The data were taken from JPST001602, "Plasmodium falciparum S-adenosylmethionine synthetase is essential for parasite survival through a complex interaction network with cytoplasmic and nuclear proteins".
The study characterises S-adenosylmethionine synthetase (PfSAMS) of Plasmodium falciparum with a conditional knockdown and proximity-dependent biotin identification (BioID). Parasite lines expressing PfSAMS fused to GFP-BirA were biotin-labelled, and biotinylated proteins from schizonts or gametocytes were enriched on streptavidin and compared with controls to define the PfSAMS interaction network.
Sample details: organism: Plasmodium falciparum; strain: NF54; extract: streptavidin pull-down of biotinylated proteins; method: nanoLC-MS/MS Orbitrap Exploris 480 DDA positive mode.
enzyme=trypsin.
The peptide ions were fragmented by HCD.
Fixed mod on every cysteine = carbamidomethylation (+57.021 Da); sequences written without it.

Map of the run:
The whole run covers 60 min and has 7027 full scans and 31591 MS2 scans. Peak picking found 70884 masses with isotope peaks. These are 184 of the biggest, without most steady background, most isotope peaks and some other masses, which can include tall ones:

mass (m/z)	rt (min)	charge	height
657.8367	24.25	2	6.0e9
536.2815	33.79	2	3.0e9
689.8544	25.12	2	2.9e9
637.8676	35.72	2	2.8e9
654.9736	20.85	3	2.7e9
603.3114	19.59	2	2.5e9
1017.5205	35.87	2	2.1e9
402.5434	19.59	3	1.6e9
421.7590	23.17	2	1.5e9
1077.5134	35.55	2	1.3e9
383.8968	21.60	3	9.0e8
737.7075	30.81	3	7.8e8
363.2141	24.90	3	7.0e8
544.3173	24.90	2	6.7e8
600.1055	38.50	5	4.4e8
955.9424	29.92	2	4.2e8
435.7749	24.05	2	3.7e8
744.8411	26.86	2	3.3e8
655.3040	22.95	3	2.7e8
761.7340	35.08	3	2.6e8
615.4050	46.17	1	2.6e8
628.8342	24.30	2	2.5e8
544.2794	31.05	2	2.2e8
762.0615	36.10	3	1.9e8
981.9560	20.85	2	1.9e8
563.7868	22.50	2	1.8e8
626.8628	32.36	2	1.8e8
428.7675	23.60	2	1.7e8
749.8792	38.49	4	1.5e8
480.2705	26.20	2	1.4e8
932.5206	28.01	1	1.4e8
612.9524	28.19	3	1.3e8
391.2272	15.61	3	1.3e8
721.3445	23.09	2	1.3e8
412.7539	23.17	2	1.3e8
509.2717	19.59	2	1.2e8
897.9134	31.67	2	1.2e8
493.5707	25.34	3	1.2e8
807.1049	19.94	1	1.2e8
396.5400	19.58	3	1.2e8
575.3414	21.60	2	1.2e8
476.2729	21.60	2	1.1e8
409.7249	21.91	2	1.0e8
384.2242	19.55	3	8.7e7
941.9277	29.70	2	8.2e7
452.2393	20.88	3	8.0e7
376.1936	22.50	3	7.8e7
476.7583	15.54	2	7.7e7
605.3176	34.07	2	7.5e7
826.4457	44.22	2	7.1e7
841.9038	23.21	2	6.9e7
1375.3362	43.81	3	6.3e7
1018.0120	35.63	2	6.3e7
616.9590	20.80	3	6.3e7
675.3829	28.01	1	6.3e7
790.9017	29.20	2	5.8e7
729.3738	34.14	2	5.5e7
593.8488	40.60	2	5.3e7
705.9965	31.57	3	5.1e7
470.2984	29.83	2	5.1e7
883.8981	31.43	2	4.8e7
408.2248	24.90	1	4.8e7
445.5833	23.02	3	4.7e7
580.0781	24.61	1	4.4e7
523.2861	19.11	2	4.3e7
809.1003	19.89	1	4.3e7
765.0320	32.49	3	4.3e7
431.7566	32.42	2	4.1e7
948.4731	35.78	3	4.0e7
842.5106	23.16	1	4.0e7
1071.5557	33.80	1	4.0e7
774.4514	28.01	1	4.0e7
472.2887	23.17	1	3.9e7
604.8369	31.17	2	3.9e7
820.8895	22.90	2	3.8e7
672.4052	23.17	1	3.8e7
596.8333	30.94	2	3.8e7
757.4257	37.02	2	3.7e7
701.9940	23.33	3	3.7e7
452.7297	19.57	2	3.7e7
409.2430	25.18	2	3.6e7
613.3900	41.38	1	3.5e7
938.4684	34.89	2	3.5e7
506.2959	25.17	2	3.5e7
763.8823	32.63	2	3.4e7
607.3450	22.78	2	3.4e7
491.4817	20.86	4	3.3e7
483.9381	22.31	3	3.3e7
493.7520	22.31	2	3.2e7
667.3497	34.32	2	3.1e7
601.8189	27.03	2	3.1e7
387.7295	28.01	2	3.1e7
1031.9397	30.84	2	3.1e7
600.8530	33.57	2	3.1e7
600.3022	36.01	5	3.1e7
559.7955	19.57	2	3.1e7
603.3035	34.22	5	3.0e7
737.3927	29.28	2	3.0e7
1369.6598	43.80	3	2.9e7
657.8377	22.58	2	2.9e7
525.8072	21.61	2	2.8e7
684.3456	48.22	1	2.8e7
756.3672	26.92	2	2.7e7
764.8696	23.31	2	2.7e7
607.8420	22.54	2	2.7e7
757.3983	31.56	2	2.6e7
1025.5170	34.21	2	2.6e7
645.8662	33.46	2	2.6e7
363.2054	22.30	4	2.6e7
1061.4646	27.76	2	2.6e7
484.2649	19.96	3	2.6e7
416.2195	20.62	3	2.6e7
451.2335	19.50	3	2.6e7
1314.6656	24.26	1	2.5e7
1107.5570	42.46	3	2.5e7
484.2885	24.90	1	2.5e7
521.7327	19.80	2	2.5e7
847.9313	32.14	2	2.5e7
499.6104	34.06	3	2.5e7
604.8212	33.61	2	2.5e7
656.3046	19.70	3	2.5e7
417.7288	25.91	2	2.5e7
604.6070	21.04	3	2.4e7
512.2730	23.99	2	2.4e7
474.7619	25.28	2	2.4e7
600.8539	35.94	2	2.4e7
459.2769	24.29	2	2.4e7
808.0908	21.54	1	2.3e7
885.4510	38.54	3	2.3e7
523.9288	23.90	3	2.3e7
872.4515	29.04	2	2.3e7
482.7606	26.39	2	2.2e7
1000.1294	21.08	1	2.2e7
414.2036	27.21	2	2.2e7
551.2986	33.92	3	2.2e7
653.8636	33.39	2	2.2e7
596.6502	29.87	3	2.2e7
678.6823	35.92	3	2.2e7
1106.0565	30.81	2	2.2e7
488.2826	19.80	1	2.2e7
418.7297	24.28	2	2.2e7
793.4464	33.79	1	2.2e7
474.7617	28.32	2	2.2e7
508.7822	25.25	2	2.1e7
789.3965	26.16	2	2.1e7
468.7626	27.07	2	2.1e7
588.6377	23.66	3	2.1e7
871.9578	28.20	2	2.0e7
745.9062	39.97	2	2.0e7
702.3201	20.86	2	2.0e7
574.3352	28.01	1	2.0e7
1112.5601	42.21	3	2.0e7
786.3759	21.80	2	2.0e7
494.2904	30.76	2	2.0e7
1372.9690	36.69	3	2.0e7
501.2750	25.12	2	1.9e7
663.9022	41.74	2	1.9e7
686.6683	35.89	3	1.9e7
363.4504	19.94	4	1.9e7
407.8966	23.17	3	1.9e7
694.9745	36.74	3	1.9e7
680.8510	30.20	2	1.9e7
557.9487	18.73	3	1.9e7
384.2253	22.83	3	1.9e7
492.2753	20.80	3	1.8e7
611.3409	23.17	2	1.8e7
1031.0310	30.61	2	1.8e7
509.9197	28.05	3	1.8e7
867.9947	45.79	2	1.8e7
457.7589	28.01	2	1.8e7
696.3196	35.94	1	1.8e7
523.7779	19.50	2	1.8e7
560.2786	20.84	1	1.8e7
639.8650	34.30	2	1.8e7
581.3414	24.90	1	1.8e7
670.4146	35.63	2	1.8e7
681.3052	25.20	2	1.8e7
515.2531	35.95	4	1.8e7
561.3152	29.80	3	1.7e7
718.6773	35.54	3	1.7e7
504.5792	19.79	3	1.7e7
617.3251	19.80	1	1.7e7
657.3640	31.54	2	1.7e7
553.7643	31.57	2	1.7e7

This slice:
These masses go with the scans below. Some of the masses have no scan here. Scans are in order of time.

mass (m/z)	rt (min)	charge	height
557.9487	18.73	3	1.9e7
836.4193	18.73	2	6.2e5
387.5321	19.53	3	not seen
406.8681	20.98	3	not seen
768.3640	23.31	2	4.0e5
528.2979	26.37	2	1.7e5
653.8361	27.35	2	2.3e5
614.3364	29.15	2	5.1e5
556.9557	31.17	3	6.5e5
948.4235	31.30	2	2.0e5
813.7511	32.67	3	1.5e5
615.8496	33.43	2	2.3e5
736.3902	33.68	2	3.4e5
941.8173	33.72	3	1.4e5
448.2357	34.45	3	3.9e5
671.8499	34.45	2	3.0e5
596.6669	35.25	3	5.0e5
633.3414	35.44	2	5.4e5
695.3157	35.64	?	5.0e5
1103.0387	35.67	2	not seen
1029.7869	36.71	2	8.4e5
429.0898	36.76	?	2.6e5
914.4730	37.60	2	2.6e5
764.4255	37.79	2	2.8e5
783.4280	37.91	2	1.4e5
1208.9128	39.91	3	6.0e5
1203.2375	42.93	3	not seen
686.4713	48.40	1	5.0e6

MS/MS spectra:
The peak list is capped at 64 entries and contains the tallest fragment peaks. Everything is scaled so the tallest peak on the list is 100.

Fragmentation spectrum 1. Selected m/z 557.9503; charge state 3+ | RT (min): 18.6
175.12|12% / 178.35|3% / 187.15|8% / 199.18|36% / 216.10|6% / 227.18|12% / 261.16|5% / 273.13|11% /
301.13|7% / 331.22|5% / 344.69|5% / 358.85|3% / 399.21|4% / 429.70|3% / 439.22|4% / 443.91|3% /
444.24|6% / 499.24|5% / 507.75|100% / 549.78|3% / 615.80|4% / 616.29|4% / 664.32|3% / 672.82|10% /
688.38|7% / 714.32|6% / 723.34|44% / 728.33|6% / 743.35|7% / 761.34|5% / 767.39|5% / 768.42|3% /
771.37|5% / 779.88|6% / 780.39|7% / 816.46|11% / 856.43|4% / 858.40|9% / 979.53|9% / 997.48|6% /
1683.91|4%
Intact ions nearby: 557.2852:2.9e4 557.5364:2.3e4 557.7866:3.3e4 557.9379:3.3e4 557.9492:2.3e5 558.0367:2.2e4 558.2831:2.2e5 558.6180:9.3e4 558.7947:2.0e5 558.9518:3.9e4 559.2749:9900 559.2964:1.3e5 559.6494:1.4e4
Suggested sequence: ILTNTDPNDEVERR - 0.99
Assigned peaks:
507.75,y8 2+
723.34,y12 2+
199.18,a2
175.12,y1
227.18,b2
672.82,y11 2+
688.38,y5
780.39,y13 2+ 13C
779.88,y13 2+
216.10,int. TN
997.48,y8-NH3
714.32,y12-H2O 2+
771.37,y13-NH3 2+
344.69,y5 2+
331.22,y2
499.24,y8-NH3 2+
615.80,y10 2+

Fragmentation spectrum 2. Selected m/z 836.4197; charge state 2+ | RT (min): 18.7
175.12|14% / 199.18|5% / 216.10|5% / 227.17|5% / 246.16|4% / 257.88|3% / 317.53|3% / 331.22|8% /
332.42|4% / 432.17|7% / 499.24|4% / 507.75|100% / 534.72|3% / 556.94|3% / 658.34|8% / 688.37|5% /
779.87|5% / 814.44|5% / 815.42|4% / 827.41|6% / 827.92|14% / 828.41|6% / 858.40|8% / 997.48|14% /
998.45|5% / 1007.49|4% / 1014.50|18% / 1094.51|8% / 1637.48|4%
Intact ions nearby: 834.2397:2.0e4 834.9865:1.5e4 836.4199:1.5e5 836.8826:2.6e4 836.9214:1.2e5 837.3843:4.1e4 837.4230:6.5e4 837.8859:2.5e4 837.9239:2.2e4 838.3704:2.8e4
The same neutral mass as scan 1, in a different charge state and at about the same time. The peaks in common include that scan's b2, y1, y2, y5, y8 2+ and y13 2+.
Suggested sequence: ILTNTDPNDEVERR - 0.90
Assigned peaks:
507.75,y8 2+
1014.50,y8
175.12,y1
827.92,p-NH3 2+
997.48,y8-NH3
658.34,b6
331.22,y2
432.17,int. TNTD
827.41,p-H2O 2+
688.37,y5
227.17,b2
779.87,y13 2+
216.10,int. TN
199.18,a2
499.24,y8-NH3 2+

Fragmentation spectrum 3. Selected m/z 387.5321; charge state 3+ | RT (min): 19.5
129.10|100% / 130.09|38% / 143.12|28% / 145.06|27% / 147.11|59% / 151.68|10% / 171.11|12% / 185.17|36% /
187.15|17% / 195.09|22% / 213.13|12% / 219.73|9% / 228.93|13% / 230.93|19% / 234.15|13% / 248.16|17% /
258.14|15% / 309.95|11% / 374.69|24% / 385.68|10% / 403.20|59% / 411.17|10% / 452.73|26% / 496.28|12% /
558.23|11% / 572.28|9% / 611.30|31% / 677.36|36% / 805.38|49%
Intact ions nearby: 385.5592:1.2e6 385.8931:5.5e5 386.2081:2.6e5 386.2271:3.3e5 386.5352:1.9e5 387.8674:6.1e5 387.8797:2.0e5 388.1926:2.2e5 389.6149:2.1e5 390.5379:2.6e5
Suggested sequence: no peptide assigned

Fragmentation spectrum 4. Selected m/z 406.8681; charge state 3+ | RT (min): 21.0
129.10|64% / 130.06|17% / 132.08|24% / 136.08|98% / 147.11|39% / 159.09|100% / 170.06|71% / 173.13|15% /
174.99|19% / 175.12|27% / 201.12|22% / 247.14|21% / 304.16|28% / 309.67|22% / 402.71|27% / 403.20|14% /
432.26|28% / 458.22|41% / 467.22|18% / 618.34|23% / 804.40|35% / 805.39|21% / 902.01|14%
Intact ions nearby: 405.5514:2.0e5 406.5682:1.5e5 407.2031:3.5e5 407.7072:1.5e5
Suggested sequence: WVEGEWKER - 0.99
Assigned peaks:
159.09,imm. W
458.22,b7 2+
804.40,y6
432.26,y3
304.16,y2
175.12,y1
402.71,y6 2+
618.34,y4
309.67,y4 2+
467.22,y7 2+

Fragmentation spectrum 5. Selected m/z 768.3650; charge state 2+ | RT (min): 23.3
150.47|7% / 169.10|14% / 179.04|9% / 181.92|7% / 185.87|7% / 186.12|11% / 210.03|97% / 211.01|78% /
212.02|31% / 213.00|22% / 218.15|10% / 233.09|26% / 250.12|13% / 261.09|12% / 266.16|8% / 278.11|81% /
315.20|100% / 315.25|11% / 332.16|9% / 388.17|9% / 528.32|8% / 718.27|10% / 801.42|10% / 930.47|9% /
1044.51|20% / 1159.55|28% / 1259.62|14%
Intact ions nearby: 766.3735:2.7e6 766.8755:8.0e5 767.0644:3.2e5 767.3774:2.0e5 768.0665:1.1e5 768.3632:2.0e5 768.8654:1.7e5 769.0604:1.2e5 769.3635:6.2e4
Suggested sequence: YNVDNECLNVPAK - 0.99
Assigned peaks:
315.20,y3
278.11,b2
1159.55,y10
1044.51,y9
169.10,int. PA
250.12,a2
261.09,b2-NH3
801.42,y7
218.15,y2
718.27,b6-NH3
388.17,int. CLN
930.47,y8
528.32,y5

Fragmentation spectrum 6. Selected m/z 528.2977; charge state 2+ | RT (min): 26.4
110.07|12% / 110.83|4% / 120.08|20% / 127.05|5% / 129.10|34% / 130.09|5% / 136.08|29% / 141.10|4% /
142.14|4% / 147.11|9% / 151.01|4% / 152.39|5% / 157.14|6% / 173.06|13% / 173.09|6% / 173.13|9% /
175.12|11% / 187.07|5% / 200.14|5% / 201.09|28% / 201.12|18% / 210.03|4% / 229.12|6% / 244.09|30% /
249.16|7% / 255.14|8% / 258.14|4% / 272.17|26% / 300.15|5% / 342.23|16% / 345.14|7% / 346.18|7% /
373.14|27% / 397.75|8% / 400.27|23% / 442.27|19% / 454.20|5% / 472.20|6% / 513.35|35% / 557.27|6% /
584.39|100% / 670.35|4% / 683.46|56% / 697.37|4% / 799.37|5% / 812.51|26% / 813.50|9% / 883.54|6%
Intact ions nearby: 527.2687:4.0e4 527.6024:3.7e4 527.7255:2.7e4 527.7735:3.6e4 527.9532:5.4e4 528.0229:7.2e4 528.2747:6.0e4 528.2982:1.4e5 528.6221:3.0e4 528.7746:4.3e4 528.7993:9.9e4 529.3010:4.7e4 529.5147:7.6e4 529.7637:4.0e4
Suggested sequence: GDAEVALKPR - 0.99
Assigned peaks:
584.39,y5
683.46,y6
513.35,y4
244.09,b3
201.09,int. AE
373.14,b4
272.17,y2
812.51,y7
400.27,y3
442.27,y8 2+
201.12,int. EV-CO
342.23,y6 2+
173.06,b2
175.12,y1
397.75,y7-H2O 2+
255.14,y2-NH3
345.14,a4
472.20,b5
229.12,int. EV
173.09,int. AE-CO
883.54,y8
454.20,b5-H2O
300.15,int. AEV
187.07,int. DA

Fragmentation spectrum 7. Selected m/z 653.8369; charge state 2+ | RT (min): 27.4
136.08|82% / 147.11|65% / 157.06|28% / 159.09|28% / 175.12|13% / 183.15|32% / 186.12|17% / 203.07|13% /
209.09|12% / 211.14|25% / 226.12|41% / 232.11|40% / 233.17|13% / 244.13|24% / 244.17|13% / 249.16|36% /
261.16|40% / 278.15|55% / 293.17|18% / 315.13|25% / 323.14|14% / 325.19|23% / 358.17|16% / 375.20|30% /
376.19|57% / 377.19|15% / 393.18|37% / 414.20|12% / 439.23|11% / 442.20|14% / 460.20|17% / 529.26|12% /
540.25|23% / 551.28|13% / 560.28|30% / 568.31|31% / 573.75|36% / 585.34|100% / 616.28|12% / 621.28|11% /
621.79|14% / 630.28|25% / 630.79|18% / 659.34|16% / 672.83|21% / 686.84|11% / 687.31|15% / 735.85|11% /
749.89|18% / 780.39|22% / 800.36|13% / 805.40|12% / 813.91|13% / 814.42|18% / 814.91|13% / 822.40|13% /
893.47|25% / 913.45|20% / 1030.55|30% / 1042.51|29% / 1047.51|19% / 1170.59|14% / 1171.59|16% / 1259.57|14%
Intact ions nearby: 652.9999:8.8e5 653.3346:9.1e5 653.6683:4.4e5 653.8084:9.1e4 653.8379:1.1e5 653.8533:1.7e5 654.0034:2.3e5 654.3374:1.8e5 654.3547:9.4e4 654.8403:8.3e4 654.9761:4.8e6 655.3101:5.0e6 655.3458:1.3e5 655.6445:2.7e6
Suggested sequence: AENVLGYELNGK - 0.35
Assigned peaks:
136.08,imm. Y
147.11,y1
893.47,y8
315.13,b3
780.39,y7
186.12,y2-H2O
414.20,b4
Probable second peptide in the scan: SDKEWNRDDLLPLNNK/3 at m/z 653.00, with b2 203.07, y2 261.16, y3 375.20, b4 460.20, y5 585.34, b10 1259.57

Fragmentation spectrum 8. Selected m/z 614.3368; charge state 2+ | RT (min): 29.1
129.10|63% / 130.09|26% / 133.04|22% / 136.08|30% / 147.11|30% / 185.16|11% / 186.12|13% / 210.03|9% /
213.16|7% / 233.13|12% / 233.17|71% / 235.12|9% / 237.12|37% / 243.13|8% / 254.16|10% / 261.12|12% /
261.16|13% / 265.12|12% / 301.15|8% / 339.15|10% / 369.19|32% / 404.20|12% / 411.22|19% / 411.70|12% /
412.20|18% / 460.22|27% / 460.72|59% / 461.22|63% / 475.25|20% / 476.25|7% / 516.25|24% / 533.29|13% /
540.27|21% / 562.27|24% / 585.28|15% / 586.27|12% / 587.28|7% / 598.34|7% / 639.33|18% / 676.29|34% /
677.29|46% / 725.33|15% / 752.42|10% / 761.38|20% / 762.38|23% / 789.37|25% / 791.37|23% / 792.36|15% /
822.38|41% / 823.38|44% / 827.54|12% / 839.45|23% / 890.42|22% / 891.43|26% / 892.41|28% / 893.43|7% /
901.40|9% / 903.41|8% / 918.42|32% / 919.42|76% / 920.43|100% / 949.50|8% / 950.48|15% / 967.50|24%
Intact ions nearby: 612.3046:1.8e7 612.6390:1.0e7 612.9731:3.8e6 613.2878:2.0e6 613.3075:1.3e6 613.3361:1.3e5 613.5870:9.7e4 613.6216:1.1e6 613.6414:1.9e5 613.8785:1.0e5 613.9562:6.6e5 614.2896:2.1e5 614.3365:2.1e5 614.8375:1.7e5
Suggested sequence: FIQSIVETYK - 0.99
Assigned peaks:
233.17,a2
129.10,y1-H2O
147.11,y1
136.08,imm. Y
130.09,y1-NH3
967.50,y8
839.45,y7
540.27,y4
475.25,y8-H2O 2+
411.22,y3
639.33,y5
950.48,y8-NH3
261.16,b2
752.42,y6
949.50,y8-H2O
476.25,b4

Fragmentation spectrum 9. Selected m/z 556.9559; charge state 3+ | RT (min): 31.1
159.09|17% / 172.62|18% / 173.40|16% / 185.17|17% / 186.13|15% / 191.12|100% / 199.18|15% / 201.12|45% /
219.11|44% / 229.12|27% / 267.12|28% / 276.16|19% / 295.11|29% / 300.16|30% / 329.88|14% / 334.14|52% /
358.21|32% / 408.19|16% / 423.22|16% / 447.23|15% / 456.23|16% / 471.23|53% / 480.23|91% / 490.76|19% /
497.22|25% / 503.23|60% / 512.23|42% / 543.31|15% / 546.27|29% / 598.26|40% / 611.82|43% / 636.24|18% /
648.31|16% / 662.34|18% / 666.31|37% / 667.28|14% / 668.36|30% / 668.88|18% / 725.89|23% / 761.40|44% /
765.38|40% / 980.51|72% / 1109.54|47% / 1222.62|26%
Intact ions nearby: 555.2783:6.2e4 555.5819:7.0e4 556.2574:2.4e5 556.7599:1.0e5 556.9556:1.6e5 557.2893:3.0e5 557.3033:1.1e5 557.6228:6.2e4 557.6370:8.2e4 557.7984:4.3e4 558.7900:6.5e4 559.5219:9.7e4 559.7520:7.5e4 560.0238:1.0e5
Suggested sequence: FADLLESKVNEFEK - 0.99
Assigned peaks:
191.12,a2
980.51,y8
334.14,b3
1109.54,y9
201.12,int. DL-CO
761.40,y13 2+
219.11,b2
611.82,y10 2+
765.38,y6
666.31,y5
300.16,int. ADL
668.36,y11 2+
546.27,y9-H2O 2+
229.12,int. DL
1222.62,y10
725.89,y12 2+
276.16,y2
490.76,y8 2+
423.22,y3
648.31,y5-H2O
447.23,b4

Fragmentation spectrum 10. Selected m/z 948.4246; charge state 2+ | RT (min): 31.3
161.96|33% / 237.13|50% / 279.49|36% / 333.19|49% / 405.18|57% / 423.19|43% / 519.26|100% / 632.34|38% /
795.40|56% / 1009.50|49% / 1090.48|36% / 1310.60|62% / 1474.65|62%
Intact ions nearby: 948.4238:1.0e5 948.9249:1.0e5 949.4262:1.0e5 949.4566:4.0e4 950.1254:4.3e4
Suggested sequence: GTYTYEDGDVYIGEWK - 0.90
Assigned peaks:
519.26,y4
1310.60,y11
405.18,b4-H2O
795.40,y6
1009.50,y8
333.19,y2
423.19,b4
632.34,y5

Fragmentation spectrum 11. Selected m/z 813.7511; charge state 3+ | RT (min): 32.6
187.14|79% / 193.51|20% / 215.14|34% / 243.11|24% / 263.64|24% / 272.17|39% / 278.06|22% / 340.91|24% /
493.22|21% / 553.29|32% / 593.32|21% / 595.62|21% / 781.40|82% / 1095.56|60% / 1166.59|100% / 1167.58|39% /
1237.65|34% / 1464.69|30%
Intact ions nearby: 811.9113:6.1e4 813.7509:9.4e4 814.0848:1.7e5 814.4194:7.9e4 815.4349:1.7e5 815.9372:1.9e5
Suggested sequence: TLM(+15.99)TQIDGVNLAANSLVESGHPR - 0.90
Assigned peaks:
1166.59,y11
781.40,y7
187.14,a2
1095.56,y10
272.17,y2
1237.65,y12
215.14,b2
553.29,y5

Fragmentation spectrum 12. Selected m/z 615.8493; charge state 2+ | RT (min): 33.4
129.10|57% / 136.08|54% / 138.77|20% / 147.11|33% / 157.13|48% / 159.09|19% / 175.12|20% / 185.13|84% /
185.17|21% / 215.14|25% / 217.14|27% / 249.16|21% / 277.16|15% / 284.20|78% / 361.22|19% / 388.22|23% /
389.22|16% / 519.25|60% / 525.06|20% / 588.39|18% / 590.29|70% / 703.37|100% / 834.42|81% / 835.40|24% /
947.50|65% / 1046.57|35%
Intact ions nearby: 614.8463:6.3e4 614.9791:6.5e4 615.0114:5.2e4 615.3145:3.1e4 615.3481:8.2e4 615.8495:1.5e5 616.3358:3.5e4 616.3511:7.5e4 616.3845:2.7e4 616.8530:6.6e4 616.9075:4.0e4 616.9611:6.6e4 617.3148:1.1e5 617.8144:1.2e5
Suggested sequence: AIVLMLAGGTER - 0.99
Assigned peaks:
703.37,y7
185.13,b2
834.42,y8
284.20,b3
590.29,y6
947.50,y9
519.25,y5
157.13,a2
1046.57,y10
175.12,y1

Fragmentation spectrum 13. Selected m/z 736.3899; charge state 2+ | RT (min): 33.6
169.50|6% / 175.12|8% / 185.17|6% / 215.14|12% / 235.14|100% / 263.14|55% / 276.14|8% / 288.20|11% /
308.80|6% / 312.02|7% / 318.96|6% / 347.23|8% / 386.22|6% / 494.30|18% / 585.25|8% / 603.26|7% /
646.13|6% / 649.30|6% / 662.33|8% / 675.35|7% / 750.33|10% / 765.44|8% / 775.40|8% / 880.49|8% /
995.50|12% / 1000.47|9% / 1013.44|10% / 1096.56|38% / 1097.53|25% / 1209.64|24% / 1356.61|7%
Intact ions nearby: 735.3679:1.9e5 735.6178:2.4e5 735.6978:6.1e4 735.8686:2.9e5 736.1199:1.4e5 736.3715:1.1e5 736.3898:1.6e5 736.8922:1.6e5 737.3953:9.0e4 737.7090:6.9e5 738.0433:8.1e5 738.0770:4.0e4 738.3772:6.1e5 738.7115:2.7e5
Suggested sequence: YVITDDTGLFISK - 0.99
Assigned peaks:
235.14,a2
263.14,b2
1096.56,y10
1209.64,y11
494.30,y4
995.50,y9
215.14,int. IT
765.44,y7
347.23,y3
880.49,y8

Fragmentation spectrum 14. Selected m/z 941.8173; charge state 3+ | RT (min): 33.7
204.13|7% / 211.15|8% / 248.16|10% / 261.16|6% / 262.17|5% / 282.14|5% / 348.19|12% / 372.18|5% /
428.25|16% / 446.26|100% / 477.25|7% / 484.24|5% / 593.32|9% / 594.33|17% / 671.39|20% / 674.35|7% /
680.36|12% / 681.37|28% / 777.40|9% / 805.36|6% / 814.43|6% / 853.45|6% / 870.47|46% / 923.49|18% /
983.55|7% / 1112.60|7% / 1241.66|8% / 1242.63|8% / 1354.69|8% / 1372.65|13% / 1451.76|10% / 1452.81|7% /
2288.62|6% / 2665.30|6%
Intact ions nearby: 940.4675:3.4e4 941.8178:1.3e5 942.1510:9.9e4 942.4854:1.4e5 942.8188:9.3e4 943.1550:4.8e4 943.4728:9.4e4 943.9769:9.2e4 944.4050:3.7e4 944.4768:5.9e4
Suggested sequence: NVKEQESVLEESPIEELPVENNIGK - 0.90
Assigned peaks:
870.47,y8
1372.65,b12
1451.76,y13
1241.66,y11
204.13,y2
674.35,y6
983.55,y9
1112.60,y10
853.45,y8-NH3
372.18,int. LEE

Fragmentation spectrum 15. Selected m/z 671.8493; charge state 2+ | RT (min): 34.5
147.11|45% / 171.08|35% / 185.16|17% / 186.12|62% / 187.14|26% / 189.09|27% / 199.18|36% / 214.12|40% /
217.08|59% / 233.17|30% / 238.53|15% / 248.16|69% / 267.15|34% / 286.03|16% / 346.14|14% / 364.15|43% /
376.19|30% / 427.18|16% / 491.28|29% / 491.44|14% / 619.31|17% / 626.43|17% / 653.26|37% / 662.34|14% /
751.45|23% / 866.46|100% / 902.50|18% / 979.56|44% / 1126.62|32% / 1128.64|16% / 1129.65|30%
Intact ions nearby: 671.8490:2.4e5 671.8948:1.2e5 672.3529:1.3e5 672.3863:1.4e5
Suggested sequence: TDFIDFIKDTK - 0.99
Assigned peaks:
866.46,y7
248.16,y2
217.08,b2
147.11,y1
979.56,y8
364.15,b3
1126.62,y9
376.19,int. DFI
491.28,y4
189.09,a2
751.45,y6
346.14,b3-H2O

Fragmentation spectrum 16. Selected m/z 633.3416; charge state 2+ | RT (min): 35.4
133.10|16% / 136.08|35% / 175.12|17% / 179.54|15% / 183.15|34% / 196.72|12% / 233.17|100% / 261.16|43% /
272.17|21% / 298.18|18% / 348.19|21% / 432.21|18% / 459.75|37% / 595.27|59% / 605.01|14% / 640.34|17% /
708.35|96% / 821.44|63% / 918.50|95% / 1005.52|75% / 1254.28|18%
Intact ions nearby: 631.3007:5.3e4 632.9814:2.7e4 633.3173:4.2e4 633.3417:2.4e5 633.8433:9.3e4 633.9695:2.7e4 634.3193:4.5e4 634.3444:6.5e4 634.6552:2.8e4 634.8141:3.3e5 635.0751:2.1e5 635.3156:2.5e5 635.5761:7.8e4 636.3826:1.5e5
Suggested sequence: FLSPLLYCPR - 0.99
Assigned peaks:
233.17,a2
708.35,y5
918.50,y7
1005.52,y8
821.44,y6
595.27,y4
261.16,b2
459.75,y7 2+
136.08,imm. Y
272.17,y2
348.19,b3
432.21,y3
298.18,int. LSP
175.12,y1

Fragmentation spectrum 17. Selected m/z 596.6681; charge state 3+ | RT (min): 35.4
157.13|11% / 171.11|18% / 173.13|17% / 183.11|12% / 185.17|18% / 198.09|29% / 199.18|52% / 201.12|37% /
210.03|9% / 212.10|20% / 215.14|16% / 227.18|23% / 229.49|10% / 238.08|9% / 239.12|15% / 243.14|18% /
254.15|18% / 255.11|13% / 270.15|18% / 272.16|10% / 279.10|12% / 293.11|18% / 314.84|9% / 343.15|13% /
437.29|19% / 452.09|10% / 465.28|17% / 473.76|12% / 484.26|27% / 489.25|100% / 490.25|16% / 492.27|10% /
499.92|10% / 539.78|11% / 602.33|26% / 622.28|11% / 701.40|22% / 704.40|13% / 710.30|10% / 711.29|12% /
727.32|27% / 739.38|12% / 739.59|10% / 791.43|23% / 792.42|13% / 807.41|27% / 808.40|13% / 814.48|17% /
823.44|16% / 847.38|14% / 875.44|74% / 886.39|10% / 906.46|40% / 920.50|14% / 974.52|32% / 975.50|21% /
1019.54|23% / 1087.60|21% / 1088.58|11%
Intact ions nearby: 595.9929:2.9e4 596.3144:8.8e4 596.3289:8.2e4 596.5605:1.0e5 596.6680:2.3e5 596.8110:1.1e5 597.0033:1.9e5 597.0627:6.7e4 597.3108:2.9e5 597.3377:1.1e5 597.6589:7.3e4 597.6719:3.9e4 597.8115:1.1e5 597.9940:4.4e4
Suggested sequence: VRNNIYDVLVIPGGMK - 0.90
Assigned peaks:
489.25,y5
875.44,b7
974.52,b8
484.26,b4
602.33,y6
701.40,y7
1087.60,b9
212.10,int. PGG
814.48,y8
343.15,int. PGGM

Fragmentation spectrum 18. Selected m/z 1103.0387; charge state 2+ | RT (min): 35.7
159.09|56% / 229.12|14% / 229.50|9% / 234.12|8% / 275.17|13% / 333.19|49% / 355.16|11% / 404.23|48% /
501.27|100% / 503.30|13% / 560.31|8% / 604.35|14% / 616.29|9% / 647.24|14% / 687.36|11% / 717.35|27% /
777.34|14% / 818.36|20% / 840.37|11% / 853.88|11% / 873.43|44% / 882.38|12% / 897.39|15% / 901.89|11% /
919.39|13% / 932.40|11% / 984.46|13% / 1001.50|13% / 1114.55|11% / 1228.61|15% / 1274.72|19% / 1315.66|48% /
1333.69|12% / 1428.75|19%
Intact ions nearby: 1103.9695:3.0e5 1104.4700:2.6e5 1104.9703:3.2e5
Suggested sequence: IDASENFLSNLQGVTDPEQK - 0.99
Assigned peaks:
501.27,y4
1315.66,y12
873.43,y8
717.35,y6
1428.75,y13
1228.61,y11
777.34,b7
229.12,b2
1001.50,y9
275.17,y2
984.46,y9-NH3
355.16,int. PEQ
1114.55,y10
616.29,y5

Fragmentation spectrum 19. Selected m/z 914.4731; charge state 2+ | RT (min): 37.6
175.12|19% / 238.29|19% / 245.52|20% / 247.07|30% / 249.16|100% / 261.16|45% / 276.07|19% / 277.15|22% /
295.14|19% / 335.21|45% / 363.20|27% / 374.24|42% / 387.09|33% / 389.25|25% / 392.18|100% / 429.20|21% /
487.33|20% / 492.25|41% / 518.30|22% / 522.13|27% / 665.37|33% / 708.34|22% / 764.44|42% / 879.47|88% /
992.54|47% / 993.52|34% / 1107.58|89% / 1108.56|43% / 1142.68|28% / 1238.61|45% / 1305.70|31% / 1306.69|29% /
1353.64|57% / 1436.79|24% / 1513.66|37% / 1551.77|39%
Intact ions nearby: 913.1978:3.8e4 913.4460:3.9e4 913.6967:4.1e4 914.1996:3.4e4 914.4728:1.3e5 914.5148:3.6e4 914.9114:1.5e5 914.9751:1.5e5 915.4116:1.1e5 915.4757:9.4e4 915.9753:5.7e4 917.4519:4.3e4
Suggested sequence: YIDMYNLSNINIINK - 0.90
Assigned peaks:
249.16,a2
392.18,b3
261.16,y2
374.24,y3
1551.77,y13
1305.70,y11
277.15,b2
487.33,y4
Probable second peptide in the scan: VSECDMDIDVFELTR/2 at m/z 914.91, with y3 389.25, y4 518.30, y8 992.54, y10 1238.61, y11 1353.64

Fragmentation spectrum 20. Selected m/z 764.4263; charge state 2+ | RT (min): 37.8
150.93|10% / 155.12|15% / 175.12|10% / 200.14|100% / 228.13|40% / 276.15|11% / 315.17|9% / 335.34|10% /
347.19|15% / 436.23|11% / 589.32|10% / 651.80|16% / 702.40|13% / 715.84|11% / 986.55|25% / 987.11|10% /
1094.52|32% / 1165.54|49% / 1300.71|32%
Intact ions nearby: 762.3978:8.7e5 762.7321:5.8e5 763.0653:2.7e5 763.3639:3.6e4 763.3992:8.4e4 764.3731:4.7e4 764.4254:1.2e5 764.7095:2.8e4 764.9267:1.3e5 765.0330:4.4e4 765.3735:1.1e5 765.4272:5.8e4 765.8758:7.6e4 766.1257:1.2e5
Suggested sequence: NISNIGNLIEIAEK - 0.99
Assigned peaks:
200.14,a2
228.13,b2
1300.71,y12
986.55,y9
347.19,y3
702.40,y6
276.15,y2
589.32,y5
315.17,b3

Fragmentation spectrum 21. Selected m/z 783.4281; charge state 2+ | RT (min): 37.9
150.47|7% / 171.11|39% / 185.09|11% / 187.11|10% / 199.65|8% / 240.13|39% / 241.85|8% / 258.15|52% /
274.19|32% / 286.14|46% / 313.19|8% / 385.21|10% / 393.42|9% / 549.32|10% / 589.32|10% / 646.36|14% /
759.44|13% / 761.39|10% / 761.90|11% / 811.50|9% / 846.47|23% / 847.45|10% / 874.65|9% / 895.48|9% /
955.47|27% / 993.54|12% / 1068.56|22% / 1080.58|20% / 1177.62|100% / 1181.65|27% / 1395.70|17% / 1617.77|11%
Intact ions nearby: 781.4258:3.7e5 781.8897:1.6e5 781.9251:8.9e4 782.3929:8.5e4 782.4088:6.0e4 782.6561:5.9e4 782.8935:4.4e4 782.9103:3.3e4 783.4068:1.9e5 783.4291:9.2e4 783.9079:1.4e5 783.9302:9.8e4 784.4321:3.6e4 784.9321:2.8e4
Suggested sequence: GLDVLINEYTTSLK - 0.90
Assigned peaks:
258.15,a3
286.14,b3
171.11,b2
955.47,y8
1181.65,y10
1068.56,y9
385.21,b4
549.32,y5
Probable second peptide in the scan: AVSMPSFSILGSDVR/2 at m/z 783.41, with y2 274.19, y7 759.44, y8 846.47, y9 993.54, y11 1177.62, y13 1395.70

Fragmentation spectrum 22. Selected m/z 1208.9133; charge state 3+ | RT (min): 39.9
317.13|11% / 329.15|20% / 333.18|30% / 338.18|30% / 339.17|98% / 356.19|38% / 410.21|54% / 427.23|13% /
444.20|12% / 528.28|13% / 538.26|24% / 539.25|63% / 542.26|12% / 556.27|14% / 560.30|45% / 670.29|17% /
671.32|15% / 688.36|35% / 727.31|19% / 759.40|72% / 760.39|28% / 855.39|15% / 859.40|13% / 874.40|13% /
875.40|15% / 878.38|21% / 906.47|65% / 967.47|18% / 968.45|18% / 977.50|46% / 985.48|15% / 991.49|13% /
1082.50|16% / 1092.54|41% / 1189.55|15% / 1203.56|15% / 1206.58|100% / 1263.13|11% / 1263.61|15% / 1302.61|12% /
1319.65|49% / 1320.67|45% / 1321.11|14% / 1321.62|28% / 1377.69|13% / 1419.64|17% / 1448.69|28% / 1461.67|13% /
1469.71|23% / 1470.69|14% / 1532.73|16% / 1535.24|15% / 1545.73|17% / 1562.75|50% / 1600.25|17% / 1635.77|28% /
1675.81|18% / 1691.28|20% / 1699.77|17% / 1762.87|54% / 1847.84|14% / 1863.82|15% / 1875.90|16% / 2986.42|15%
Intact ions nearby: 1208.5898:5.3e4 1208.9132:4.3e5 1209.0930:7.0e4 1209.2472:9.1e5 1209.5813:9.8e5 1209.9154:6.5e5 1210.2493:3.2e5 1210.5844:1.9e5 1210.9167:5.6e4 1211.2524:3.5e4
Suggested sequence: QVQAEMGQIDSDKDGFISLNELNDAFAQNLDAK - 0.99
Assigned peaks:
1206.58,y11
339.17,b3-NH3
759.40,y7
906.47,y8
539.25,b5-NH3
1762.87,y16
410.21,b4-NH3
1562.75,y14
1319.65,y12
977.50,y9
560.30,y5
1092.54,y10
356.19,b3
688.36,y6
338.18,b3-H2O
333.18,y3
1448.69,y13
538.26,b5-H2O
1469.71,y27 2+
329.15,int. QAE
727.31,b7-NH3
968.45,b9-NH3
967.47,b9-H2O
1675.81,y15
670.29,b6-NH3
1545.73,y14-NH3
1082.50,b10-H2O
1189.55,y11-NH3
671.32,y6-NH3
985.48,b9
875.40,b16 2+
1535.24,y28 2+
556.27,b5
427.23,b4
528.28,a5
1302.61,y12-NH3
1263.13,y23 2+
317.13,int. MGQ

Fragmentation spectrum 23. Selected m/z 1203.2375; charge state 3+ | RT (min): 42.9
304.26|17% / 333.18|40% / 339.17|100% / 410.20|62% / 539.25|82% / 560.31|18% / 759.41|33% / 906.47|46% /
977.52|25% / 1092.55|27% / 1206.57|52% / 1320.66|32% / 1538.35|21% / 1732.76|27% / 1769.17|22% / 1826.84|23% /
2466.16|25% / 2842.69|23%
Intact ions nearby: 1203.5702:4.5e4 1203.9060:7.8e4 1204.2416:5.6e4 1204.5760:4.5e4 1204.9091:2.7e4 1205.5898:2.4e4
Relative to scan 22, the neutral mass is about 17.03 Da lighter. Shared peaks include that scan's y3, y5, y7, y8, y9, y10 and y11. Moved by the same mass: that scan's b3 to 339.17, b4 to 410.20, b5 to 539.25.
Suggested sequence: (-17.03)-QVQAEMGQIDSDKDGFISLNELNDAFAQNLDAK - 0.90
Assigned peaks:
339.17,b3
539.25,b5
410.20,b4
1206.57,y11
906.47,y8
333.18,y3
759.41,y7
1092.55,y10
1732.76,b16
977.52,y9
560.31,y5

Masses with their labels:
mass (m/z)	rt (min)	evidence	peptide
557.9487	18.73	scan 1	ILTNTDPNDEVERR
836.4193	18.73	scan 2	ILTNTDPNDEVERR
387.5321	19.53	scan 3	unassigned
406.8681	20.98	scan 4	WVEGEWKER
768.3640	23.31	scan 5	YNVDNECLNVPAK
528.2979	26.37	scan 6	GDAEVALKPR
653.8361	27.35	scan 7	AENVLGYELNGK (only a guess)
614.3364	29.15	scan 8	FIQSIVETYK
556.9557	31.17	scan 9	FADLLESKVNEFEK
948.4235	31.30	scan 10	GTYTYEDGDVYIGEWK
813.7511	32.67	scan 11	TLM(+15.99)TQIDGVNLAANSLVESGHPR
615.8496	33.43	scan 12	AIVLMLAGGTER
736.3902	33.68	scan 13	YVITDDTGLFISK
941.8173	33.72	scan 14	NVKEQESVLEESPIEELPVENNIGK
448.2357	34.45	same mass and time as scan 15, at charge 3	TDFIDFIKDTK
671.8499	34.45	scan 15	TDFIDFIKDTK
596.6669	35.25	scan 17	VRNNIYDVLVIPGGMK
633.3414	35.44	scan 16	FLSPLLYCPR
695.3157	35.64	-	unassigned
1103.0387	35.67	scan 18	IDASENFLSNLQGVTDPEQK
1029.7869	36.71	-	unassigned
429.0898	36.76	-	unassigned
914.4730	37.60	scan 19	YIDMYNLSNINIINK
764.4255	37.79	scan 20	NISNIGNLIEIAEK
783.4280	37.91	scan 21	GLDVLINEYTTSLK
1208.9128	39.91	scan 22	QVQAEMGQIDSDKDGFISLNELNDAFAQNLDAK
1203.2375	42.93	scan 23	(-17.03)-QVQAEMGQIDSDKDGFISLNELNDAFAQNLDAK
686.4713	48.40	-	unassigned